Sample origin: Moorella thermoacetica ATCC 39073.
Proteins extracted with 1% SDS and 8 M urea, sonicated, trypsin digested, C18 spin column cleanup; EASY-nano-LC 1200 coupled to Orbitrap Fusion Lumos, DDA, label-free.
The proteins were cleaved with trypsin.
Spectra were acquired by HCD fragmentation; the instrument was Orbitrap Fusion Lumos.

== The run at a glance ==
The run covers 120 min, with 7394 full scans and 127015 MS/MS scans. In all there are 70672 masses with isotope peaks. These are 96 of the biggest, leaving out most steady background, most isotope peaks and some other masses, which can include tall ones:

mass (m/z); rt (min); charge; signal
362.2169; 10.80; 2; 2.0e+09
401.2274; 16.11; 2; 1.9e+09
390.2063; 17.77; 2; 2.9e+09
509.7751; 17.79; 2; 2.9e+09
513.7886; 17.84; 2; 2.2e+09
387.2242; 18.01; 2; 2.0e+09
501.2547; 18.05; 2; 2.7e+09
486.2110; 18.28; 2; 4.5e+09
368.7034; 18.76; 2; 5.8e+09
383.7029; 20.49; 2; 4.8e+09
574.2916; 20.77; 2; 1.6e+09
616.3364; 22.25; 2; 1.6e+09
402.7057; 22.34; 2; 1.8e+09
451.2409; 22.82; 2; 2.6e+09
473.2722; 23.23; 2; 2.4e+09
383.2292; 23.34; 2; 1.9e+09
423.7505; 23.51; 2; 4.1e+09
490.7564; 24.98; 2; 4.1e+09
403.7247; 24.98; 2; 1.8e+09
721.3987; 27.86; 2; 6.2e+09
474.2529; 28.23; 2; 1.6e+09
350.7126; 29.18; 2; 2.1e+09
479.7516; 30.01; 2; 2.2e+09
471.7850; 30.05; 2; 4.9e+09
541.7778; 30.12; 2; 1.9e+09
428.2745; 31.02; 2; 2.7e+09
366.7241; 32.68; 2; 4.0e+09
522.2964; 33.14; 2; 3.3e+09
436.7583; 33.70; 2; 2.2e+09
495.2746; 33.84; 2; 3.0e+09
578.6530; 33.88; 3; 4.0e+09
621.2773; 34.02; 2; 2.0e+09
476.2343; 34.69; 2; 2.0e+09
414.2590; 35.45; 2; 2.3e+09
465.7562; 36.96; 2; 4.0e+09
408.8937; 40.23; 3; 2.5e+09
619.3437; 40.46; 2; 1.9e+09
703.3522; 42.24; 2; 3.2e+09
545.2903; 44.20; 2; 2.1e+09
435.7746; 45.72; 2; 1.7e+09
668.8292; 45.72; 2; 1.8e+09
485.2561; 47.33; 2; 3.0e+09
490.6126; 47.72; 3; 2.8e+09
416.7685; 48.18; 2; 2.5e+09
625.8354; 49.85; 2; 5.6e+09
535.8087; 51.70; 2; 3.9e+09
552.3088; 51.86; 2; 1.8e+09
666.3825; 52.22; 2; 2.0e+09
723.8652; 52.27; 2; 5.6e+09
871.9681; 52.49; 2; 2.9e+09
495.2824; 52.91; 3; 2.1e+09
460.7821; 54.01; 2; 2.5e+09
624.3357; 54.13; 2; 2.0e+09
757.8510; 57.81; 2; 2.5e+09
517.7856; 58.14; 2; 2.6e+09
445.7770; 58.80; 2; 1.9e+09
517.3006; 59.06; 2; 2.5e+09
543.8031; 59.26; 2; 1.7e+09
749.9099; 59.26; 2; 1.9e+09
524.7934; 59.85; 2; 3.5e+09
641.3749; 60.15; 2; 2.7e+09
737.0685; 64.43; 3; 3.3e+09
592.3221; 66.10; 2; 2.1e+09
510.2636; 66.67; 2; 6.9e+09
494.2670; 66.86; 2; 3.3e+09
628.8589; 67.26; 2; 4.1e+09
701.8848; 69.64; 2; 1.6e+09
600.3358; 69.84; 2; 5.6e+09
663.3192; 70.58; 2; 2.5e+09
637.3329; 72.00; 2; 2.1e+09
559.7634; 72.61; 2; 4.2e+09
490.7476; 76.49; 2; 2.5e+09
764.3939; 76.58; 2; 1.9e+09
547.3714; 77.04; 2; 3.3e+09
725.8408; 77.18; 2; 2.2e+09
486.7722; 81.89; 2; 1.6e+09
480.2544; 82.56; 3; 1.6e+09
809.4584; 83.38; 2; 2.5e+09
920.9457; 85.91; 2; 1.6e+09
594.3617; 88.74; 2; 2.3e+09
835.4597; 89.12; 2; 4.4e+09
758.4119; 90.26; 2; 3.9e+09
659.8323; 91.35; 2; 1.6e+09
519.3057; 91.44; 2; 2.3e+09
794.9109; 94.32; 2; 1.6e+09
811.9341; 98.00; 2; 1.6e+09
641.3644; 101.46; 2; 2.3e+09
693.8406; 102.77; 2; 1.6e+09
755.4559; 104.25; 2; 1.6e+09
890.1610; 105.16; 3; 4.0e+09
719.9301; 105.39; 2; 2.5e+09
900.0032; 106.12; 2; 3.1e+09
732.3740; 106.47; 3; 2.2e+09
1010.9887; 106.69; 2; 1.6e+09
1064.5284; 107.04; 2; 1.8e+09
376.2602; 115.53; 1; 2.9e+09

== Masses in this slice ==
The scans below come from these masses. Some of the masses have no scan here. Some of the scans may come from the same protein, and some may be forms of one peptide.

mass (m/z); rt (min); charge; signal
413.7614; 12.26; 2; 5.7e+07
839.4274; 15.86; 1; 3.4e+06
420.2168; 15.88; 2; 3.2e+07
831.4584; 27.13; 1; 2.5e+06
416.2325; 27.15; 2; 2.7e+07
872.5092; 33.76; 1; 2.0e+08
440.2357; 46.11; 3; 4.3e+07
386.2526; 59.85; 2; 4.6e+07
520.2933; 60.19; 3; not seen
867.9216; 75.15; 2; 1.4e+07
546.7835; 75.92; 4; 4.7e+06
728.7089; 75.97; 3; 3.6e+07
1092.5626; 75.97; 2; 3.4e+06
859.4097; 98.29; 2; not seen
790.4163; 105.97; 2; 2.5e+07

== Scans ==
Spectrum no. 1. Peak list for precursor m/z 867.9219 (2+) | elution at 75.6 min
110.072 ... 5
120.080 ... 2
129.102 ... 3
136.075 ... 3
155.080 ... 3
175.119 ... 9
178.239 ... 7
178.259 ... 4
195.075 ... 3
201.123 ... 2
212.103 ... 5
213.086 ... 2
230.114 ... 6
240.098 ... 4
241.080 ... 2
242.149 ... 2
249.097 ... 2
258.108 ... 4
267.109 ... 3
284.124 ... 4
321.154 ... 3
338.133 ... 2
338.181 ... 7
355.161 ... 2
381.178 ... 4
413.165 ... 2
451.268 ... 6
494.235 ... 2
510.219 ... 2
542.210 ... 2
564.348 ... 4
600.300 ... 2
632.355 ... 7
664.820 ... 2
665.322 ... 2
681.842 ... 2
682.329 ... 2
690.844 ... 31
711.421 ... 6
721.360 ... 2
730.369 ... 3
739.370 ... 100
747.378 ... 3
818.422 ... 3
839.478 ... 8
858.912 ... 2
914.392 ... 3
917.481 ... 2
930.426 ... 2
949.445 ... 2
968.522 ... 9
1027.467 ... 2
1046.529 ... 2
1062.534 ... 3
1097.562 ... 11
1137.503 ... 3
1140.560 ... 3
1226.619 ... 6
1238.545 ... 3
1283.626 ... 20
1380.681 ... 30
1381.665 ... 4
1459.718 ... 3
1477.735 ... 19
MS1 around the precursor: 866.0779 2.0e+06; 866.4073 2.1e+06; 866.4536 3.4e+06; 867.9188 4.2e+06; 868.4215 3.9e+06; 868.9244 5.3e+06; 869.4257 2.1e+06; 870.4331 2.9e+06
Leading candidate: QEPPGEEEQFLIYR (0.99)
Interpreted peaks: 120.08 -> imm(F), 136.08 -> imm(Y), 155.08 -> int. PG, 175.12 -> y1, 230.11 -> a2, 240.10 -> b2-H2O, 241.08 -> b2-NH3, 258.11 -> b2, 284.12 -> int. PGE, 321.15 -> y2-NH3, 338.13 -> b3-NH3, 338.18 -> y2, 355.16 -> b3, 381.18 -> int. EPPG, 413.17 -> int. PGEE, 451.27 -> y3, 510.22 -> int. PPGEE, 542.21 -> int. PGEEE, 564.35 -> y4, 681.84 -> y11-H2O++, 682.33 -> y11-NH3++, 690.84 -> y11++, 711.42 -> y5, 730.37 -> y12-H2O++, 739.37 -> y12++, 839.48 -> y6, 858.91 -> precursor-H2O++, 968.52 -> y7, 1097.56 -> y8, 1283.63 -> y10, 1380.68 -> y11, 1459.72 -> y12-H2O, 1477.74 -> y12

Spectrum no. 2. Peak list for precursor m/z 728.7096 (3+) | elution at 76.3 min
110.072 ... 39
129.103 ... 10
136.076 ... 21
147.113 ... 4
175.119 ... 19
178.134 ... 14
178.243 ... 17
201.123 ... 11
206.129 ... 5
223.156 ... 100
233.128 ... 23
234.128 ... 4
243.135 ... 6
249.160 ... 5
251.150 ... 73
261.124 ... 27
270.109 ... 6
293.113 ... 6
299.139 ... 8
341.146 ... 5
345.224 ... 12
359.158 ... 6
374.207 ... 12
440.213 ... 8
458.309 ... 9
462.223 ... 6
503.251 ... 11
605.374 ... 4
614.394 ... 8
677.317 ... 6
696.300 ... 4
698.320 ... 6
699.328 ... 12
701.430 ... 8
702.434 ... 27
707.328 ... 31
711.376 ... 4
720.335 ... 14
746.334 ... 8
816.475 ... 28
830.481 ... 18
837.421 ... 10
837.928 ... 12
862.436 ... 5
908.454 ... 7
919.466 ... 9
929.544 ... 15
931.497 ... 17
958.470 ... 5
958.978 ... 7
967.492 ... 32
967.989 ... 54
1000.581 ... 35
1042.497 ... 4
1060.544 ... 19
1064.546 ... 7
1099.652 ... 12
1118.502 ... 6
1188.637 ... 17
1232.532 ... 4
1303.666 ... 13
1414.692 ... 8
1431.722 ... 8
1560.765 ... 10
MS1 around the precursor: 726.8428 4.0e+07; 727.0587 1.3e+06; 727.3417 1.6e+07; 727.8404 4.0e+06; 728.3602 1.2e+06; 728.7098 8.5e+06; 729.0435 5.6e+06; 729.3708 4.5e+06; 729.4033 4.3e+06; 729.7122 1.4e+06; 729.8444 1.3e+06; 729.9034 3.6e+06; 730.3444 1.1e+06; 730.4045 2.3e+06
Leading candidate: HLPYLEQDKEDNPFLGLR (0.99)
Interpreted peaks: 110.07 -> imm(H), 136.08 -> imm(Y), 175.12 -> y1, 223.16 -> a2, 233.13 -> int. PY-CO, 243.14 -> int. LE, 251.15 -> b2, 261.12 -> int. PY, 345.22 -> y3, 374.21 -> int. LPY, 458.31 -> y4, 503.25 -> int. PYLE, 605.37 -> y5, 702.43 -> y6, 746.33 -> int. PYLEQD, 816.48 -> y7, 837.42 -> y14++, 837.93 -> y14++ isotope, 931.50 -> y8, 958.98 -> y16-NH3++, 967.49 -> y16++, 967.99 -> y16++ isotope, 1060.54 -> y9, 1188.64 -> y10, 1303.67 -> y11, 1414.69 -> y12-NH3, 1431.72 -> y12, 1560.77 -> y13
Likely also present: ESAAVAVESGLIVGR (2+, m/z 729.40): 359.16 -> b4, 614.39 -> y6, 701.43 -> y7, 929.54 -> y9, 1000.58 -> y10, 1099.65 -> y11

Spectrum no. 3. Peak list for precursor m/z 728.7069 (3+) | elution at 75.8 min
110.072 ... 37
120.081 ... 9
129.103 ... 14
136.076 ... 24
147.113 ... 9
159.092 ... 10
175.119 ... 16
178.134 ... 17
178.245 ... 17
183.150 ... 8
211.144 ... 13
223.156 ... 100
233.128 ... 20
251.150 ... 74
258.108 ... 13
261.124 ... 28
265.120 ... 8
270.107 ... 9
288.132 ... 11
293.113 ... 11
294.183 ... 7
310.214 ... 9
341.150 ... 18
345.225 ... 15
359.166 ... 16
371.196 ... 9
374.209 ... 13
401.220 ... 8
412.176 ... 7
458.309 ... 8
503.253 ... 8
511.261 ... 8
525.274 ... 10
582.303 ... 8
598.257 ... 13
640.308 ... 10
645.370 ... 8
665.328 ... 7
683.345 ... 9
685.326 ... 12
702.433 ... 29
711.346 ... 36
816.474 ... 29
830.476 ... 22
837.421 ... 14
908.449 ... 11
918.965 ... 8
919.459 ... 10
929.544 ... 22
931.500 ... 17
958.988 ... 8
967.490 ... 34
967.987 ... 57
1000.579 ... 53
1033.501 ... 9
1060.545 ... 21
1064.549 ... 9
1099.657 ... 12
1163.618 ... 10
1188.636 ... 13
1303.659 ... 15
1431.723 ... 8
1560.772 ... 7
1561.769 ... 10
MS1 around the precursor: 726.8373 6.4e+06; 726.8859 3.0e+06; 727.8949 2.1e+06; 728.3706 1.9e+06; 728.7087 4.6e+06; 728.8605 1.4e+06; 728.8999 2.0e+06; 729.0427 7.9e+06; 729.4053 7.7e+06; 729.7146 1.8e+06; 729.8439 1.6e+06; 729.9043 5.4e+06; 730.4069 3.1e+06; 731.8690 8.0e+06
The same precursor as scan 2 and at about the same time. The peaks in common include scan 2's y8, y9, y10, y11, y12, y13, y14++ and y16++.
Leading candidate: HLPYLEQDKEDNPFLGLR (0.99)
Interpreted peaks: 110.07 -> imm(H), 120.08 -> imm(F), 136.08 -> imm(Y), 175.12 -> y1, 183.15 -> int. LP-CO, 211.14 -> int. LP, 223.16 -> a2, 233.13 -> int. PY-CO, 251.15 -> b2, 258.11 -> int. EQ, 261.12 -> int. PY, 345.23 -> y3, 374.21 -> int. LPY, 458.31 -> y4, 503.25 -> int. PYLE, 511.26 -> b4, 702.43 -> y6, 816.47 -> y7, 837.42 -> y14++, 918.97 -> y15++, 919.46 -> y15++ isotope, 931.50 -> y8, 958.99 -> y16-NH3++, 967.49 -> y16++, 967.99 -> y16++ isotope, 1060.55 -> y9, 1188.64 -> y10, 1303.66 -> y11, 1431.72 -> y12, 1560.77 -> y13, 1561.77 -> y13 isotope

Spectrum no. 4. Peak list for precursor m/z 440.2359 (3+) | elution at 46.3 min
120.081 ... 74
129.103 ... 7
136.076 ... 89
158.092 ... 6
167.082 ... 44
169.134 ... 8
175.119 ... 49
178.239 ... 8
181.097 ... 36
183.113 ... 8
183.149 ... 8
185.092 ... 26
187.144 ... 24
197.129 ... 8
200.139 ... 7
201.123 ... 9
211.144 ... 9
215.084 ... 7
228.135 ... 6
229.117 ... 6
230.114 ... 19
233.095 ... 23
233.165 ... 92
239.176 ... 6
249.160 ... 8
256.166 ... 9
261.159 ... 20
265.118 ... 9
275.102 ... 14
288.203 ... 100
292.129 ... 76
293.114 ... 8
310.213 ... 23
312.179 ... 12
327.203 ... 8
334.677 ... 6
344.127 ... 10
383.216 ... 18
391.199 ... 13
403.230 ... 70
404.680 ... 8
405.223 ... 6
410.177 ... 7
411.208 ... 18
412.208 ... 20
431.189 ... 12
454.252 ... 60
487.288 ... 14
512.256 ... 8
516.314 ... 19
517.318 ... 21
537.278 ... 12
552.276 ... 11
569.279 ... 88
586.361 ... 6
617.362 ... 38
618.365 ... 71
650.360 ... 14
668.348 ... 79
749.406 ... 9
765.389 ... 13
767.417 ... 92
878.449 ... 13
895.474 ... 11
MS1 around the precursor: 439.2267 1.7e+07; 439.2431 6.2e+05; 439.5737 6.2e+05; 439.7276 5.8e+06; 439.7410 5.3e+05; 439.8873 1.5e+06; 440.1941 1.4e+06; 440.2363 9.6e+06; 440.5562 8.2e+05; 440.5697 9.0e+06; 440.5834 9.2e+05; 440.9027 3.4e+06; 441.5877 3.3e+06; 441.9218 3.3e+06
Leading candidate: FIYQVVDAAHR (0.99)
Interpreted peaks: 120.08 -> imm(F), 136.08 -> imm(Y), 158.09 -> y1-NH3, 175.12 -> y1, 200.14 -> int. QV-CO, 228.14 -> int. QV, 233.17 -> a2, 261.16 -> b2, 292.13 -> int. YQ, 312.18 -> y2, 327.20 -> int. QVV, 334.68 -> y6++, 383.22 -> y3, 391.20 -> int. YQV, 454.25 -> y4, 569.28 -> y5, 668.35 -> y6, 749.41 -> y7-H2O, 767.42 -> y7, 878.45 -> y8-NH3, 895.47 -> y8

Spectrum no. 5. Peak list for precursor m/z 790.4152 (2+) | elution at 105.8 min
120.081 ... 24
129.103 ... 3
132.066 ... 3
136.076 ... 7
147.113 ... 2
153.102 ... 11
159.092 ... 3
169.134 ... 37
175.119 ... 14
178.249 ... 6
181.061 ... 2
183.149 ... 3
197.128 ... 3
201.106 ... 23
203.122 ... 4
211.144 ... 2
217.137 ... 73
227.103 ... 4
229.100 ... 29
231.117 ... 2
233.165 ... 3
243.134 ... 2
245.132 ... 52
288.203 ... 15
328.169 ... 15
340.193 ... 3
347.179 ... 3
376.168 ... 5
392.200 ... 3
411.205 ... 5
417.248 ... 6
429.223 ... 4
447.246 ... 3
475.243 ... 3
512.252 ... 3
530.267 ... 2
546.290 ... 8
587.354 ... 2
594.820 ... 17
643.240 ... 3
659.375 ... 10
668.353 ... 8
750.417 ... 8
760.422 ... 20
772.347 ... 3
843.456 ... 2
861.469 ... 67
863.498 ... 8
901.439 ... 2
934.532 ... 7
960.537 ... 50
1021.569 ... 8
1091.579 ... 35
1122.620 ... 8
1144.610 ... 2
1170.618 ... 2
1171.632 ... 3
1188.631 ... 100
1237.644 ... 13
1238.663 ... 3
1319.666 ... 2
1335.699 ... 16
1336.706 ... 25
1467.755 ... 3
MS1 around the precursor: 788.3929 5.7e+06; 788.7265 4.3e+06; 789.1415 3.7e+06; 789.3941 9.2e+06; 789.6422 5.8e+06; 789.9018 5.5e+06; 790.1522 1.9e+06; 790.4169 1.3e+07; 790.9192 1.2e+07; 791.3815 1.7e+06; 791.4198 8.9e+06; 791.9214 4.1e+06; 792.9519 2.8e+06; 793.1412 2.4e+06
Leading candidate: LMFPMVTTLEEIR (0.85) or IMFPMVTTLEEIR (0.15)
The sequence fits with Ile and with Leu.
Interpreted peaks (first sequence): 120.08 -> imm(F), 175.12 -> y1, 201.11 -> int. PM-CO, 203.12 -> int. MV-CO, 217.14 -> a2, 229.10 -> int. PM, 231.12 -> int. MV, 243.13 -> int. LE, 245.13 -> b2, 288.20 -> y2, 328.17 -> int. PMV, 376.17 -> int. MFP, 392.20 -> b3, 417.25 -> y3, 530.27 -> int. PMVTT, 546.29 -> y4, 594.82 -> y10++, 659.38 -> y5, 668.35 -> y11++, 760.42 -> y6, 843.46 -> y7-H2O, 861.47 -> y7, 960.54 -> y8, 1091.58 -> y9, 1170.62 -> y10-H2O, 1188.63 -> y10, 1335.70 -> y11, 1336.71 -> y11 isotope

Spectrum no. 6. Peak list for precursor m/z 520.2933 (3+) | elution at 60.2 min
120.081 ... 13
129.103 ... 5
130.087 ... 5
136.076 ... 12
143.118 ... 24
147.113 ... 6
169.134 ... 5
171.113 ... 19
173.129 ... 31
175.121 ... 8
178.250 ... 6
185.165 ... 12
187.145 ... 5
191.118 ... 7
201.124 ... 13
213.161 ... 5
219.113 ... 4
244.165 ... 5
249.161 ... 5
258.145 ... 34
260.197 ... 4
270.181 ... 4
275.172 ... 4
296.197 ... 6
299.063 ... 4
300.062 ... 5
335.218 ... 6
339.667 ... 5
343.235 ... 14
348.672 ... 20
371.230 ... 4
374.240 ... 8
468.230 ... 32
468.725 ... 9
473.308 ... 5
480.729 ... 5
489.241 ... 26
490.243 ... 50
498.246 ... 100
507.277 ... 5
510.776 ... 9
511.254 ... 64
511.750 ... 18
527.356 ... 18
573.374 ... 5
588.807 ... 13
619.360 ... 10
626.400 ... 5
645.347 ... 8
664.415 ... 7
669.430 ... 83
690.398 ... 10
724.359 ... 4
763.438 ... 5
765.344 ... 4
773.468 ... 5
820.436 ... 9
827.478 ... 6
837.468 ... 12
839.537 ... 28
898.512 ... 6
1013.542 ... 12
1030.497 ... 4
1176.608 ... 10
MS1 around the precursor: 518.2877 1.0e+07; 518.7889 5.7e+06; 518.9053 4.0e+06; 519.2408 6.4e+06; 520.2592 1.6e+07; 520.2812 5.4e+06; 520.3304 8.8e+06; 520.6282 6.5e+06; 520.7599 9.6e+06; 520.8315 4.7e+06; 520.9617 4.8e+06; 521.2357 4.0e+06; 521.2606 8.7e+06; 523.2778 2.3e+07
Leading candidate: VAVLYDAYHPAVLK (0.99)
Interpreted peaks: 129.10 -> y1-H2O, 130.09 -> y1-NH3, 136.08 -> imm(Y), 143.12 -> a2, 147.11 -> y1, 171.11 -> b2, 260.20 -> y2, 270.18 -> b3, 507.28 -> y9++, 527.36 -> y5, 588.81 -> y10++, 645.35 -> y11++, 664.42 -> y6, 827.48 -> y7, 898.51 -> y8, 1013.54 -> y9, 1176.61 -> y10

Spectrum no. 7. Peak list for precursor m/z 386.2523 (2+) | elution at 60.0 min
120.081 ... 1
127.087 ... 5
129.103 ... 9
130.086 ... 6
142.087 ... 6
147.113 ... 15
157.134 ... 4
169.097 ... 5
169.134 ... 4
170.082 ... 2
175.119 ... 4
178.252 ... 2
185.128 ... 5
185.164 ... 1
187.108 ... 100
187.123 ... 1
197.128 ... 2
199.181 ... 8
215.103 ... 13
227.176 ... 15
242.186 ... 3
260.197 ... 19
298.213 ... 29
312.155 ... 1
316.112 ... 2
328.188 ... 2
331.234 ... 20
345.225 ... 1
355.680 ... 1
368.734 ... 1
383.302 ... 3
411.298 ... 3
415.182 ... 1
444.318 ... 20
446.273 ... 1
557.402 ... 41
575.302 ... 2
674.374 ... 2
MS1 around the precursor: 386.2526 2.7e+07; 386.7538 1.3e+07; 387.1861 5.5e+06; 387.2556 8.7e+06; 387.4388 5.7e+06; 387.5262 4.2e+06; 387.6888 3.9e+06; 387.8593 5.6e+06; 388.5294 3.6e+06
Leading candidate: DVLLALK (0.99)
Interpreted peaks: 129.10 -> y1-H2O, 130.09 -> y1-NH3, 147.11 -> y1, 157.13 -> int. LA-CO, 185.13 -> int. LA, 187.11 -> a2, 199.18 -> int. LL-CO, 215.10 -> b2, 227.18 -> int. LL, 242.19 -> y2-H2O, 260.20 -> y2, 298.21 -> int. LLA, 328.19 -> b3, 331.23 -> y3, 411.30 -> int. LLAL, 444.32 -> y4, 557.40 -> y5

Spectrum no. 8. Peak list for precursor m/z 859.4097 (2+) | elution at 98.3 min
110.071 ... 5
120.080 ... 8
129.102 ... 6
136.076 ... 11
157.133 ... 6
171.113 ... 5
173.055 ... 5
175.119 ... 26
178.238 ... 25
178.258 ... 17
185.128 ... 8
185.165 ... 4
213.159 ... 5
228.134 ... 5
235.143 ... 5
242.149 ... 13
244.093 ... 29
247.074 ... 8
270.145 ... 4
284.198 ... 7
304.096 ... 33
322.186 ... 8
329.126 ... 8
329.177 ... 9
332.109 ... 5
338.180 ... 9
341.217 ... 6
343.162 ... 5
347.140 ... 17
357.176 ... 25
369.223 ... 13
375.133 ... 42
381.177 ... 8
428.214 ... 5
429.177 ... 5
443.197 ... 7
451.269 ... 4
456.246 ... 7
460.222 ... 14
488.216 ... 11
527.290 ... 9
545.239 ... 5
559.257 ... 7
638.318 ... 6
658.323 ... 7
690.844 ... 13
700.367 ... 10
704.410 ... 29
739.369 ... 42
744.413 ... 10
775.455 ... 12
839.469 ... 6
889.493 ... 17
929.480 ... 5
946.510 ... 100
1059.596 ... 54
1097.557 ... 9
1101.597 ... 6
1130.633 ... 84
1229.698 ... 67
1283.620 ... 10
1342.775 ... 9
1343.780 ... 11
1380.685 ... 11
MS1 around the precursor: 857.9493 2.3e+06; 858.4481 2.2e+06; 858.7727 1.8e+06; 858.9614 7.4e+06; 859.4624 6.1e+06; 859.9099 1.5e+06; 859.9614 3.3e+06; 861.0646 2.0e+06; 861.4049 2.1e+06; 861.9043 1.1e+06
Relative to scan 1, this peptide measures about 17.02 Da lighter. Recurring here: scan 1's y2, y3, y6, y8, y10, y11, y11++ and y12++.
Leading candidate: (pyro)-QEPPGEEEQFLIYR (0.99)
Interpreted peaks: 120.08 -> imm(F), 136.08 -> imm(Y), 175.12 -> y1, 338.18 -> y2, 451.27 -> y3, 690.84 -> y11++, 739.37 -> y12++, 839.47 -> y6, 1097.56 -> y8, 1283.62 -> y10, 1380.69 -> y11
Likely also present: MDGAIVAIGNAPTALFR (2+, m/z 858.96): 247.07 -> b2, 304.10 -> b3, 322.19 -> y2, 375.13 -> b4, 488.22 -> b5, 658.32 -> b7, 704.41 -> y6, 889.49 -> y8, 946.51 -> y9, 1059.60 -> y10, 1130.63 -> y11, 1229.70 -> y12, 1342.78 -> y13

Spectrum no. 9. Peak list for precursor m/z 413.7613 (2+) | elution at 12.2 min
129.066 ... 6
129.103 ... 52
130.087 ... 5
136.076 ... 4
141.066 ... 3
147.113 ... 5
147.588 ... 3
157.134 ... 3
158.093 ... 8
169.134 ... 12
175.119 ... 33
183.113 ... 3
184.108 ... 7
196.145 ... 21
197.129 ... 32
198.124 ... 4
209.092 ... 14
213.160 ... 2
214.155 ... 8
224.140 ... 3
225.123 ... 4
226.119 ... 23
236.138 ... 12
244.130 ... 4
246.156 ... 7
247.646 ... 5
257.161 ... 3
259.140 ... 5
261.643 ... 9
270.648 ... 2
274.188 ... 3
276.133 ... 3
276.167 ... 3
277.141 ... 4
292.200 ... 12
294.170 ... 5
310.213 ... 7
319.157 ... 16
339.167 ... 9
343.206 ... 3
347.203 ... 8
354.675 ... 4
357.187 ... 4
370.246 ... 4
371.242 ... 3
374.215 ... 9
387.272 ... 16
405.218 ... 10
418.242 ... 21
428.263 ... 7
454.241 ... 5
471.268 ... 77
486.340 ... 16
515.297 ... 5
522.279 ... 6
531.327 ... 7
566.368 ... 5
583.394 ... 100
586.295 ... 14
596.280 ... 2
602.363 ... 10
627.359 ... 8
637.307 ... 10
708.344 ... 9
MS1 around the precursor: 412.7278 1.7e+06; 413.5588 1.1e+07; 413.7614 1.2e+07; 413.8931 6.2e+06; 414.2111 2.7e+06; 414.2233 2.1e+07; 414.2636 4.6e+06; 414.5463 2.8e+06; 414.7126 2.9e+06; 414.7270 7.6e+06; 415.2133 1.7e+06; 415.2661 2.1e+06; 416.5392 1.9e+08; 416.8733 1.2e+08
Leading candidate: DKPVIVR (0.85)
Interpreted peaks: 158.09 -> y1-NH3, 175.12 -> y1, 226.12 -> b2-H2O, 244.13 -> b2, 257.16 -> y2-NH3, 274.19 -> y2, 292.20 -> y5++, 310.21 -> int. PVI, 370.25 -> y3-NH3, 387.27 -> y3, 486.34 -> y4, 566.37 -> y5-NH3, 583.39 -> y5
Likely also present: HRVEDALAATR (3+, m/z 413.56): 276.17 -> y2, 294.17 -> b2, 347.20 -> y3, 418.24 -> y4, 522.28 -> b4, 531.33 -> y5, 602.36 -> y6, 637.31 -> b5, 708.34 -> b6

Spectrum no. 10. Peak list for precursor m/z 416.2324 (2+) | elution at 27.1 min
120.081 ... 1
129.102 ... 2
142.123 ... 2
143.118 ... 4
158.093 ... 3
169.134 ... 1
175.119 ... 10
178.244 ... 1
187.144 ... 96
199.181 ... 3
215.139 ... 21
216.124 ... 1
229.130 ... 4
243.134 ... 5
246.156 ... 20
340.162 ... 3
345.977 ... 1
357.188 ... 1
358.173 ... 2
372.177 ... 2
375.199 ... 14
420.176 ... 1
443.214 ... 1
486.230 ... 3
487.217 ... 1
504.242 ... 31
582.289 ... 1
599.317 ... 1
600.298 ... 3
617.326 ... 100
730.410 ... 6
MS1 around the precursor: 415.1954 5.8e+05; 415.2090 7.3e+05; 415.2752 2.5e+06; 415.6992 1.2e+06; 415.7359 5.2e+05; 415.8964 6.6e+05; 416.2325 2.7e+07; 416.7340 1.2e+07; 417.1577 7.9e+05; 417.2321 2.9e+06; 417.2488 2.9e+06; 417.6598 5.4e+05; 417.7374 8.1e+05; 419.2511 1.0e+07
Leading candidate: TLLEEAR (0.99)
Interpreted peaks: 158.09 -> y1-NH3, 175.12 -> y1, 187.14 -> a2, 215.14 -> b2, 229.13 -> y2-NH3, 243.13 -> int. LE, 246.16 -> y2, 357.19 -> y3-H2O, 358.17 -> y3-NH3, 372.18 -> int. LEE, 375.20 -> y3, 443.21 -> int. LEEA, 486.23 -> y4-H2O, 487.22 -> y4-NH3, 504.24 -> y4, 599.32 -> y5-H2O, 600.30 -> y5-NH3, 617.33 -> y5, 730.41 -> y6

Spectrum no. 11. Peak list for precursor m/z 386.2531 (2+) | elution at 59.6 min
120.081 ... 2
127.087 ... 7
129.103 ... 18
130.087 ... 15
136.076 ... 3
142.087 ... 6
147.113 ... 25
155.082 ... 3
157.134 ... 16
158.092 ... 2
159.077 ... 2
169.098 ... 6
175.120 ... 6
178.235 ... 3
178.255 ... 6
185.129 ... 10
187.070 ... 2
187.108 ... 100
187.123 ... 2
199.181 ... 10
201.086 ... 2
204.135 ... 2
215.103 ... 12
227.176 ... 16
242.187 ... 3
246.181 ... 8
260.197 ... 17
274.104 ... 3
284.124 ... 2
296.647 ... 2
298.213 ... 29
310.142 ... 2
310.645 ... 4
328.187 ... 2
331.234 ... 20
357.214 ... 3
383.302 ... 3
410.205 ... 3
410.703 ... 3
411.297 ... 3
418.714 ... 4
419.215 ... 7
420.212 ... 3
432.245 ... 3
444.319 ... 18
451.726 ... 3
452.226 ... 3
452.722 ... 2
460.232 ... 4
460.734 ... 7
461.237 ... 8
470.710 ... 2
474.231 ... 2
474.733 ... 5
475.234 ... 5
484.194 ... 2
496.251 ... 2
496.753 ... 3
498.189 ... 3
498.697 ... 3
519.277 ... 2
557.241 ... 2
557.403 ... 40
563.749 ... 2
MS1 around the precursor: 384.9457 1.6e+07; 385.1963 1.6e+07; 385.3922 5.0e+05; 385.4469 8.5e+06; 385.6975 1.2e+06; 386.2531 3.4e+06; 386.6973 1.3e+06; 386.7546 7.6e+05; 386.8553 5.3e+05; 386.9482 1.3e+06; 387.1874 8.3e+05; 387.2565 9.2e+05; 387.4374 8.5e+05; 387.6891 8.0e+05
The same precursor as scan 7 and at about the same time. Shared peaks include scan 7's b2, b3, y1, y2, y3, y4 and y5.
Leading candidate: DVLLALK (0.98)
Interpreted peaks: 129.10 -> y1-H2O, 130.09 -> y1-NH3, 147.11 -> y1, 157.13 -> int. LA-CO, 185.13 -> int. LA, 187.11 -> a2, 199.18 -> int. LL-CO, 215.10 -> b2, 227.18 -> int. LL, 242.19 -> y2-H2O, 260.20 -> y2, 298.21 -> int. LLA, 328.19 -> b3, 331.23 -> y3, 411.30 -> int. LLAL, 444.32 -> y4, 557.40 -> y5

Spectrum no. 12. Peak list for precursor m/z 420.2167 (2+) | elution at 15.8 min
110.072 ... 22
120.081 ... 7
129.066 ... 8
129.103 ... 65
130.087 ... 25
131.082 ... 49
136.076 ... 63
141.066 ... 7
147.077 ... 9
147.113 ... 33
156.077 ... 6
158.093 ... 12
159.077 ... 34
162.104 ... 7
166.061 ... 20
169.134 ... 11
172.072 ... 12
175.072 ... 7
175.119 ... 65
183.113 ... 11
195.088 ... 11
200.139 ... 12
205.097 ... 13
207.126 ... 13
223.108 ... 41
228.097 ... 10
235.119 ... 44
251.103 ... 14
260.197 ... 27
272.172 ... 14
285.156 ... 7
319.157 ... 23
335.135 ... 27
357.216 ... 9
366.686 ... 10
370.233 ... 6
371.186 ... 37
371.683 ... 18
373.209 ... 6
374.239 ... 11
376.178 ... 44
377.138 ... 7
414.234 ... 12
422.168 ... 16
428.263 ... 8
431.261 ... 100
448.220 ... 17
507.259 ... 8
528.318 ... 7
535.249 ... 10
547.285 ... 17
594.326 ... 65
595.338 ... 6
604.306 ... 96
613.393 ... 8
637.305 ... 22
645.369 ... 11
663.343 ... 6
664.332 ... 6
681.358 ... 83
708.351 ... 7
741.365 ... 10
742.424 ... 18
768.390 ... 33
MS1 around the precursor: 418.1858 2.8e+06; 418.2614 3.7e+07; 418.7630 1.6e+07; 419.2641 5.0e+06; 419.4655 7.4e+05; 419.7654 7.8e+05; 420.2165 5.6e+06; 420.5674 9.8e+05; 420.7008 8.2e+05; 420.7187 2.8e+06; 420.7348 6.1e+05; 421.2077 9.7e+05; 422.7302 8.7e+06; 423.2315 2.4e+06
Leading candidate: ASSYGNLK (0.99)
Interpreted peaks: 129.10 -> y1-H2O, 130.09 -> y1-NH3, 131.08 -> a2, 136.08 -> imm(Y), 141.07 -> b2-H2O, 147.08 -> int. SS-CO, 147.11 -> y1, 159.08 -> b2, 172.07 -> int. GN, 175.07 -> int. SS, 223.11 -> int. SY-CO, 228.10 -> b3-H2O, 251.10 -> int. SY, 260.20 -> y2, 285.16 -> int. GNL, 335.14 -> int. YGN, 357.22 -> y3-NH3, 374.24 -> y3, 414.23 -> y4-NH3, 422.17 -> int. SYGN, 431.26 -> y4, 448.22 -> int. YGNL, 594.33 -> y5, 663.34 -> y6-H2O, 664.33 -> y6-NH3, 681.36 -> y6, 768.39 -> y7

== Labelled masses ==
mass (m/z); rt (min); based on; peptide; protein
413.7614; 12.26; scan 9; DKPVIVR; Phosphoenolpyruvate-protein phosphotransferase (Q2RMI3)
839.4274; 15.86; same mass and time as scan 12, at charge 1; ASSYGNLK; Phosphoenolpyruvate-protein phosphotransferase (Q2RMI3)
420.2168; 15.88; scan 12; ASSYGNLK; Phosphoenolpyruvate-protein phosphotransferase (Q2RMI3)
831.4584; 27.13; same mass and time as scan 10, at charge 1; TLLEEAR; Phosphoenolpyruvate-protein phosphotransferase (Q2RMI3)
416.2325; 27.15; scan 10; TLLEEAR; Phosphoenolpyruvate-protein phosphotransferase (Q2RMI3)
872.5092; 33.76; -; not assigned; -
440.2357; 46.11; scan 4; FIYQVVDAAHR; Phosphoenolpyruvate-protein phosphotransferase (Q2RMI3)
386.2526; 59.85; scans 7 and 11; DVLLALK; Phosphoenolpyruvate-protein phosphotransferase (Q2RMI3)
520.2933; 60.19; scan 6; VAVLYDAYHPAVLK; Phosphoenolpyruvate-protein phosphotransferase (Q2RMI3)
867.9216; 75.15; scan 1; QEPPGEEEQFLIYR; Phosphoenolpyruvate-protein phosphotransferase (Q2RMI3)
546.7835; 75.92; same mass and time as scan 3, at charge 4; HLPYLEQDKEDNPFLGLR; Phosphoenolpyruvate-protein phosphotransferase (Q2RMI3)
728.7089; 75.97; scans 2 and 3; HLPYLEQDKEDNPFLGLR; Phosphoenolpyruvate-protein phosphotransferase (Q2RMI3)
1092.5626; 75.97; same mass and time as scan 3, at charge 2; HLPYLEQDKEDNPFLGLR; Phosphoenolpyruvate-protein phosphotransferase (Q2RMI3)
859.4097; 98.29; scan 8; (pyro)-QEPPGEEEQFLIYR; Phosphoenolpyruvate-protein phosphotransferase (Q2RMI3)
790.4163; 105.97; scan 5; LMFPMVTTLEEIR; Phosphoenolpyruvate-protein phosphotransferase (Q2RMI3)

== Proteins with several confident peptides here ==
- Scans 1, 2, 3, 4, 5, 6, 7, 8, 9, 10, 11 and 12: 9 peptides of Phosphoenolpyruvate-protein phosphotransferase (Moth_0016, Q2RMI3). These scans cover residues 305-332, 341-358, 380-400, 404-410 and 470-494 of its 569 residues.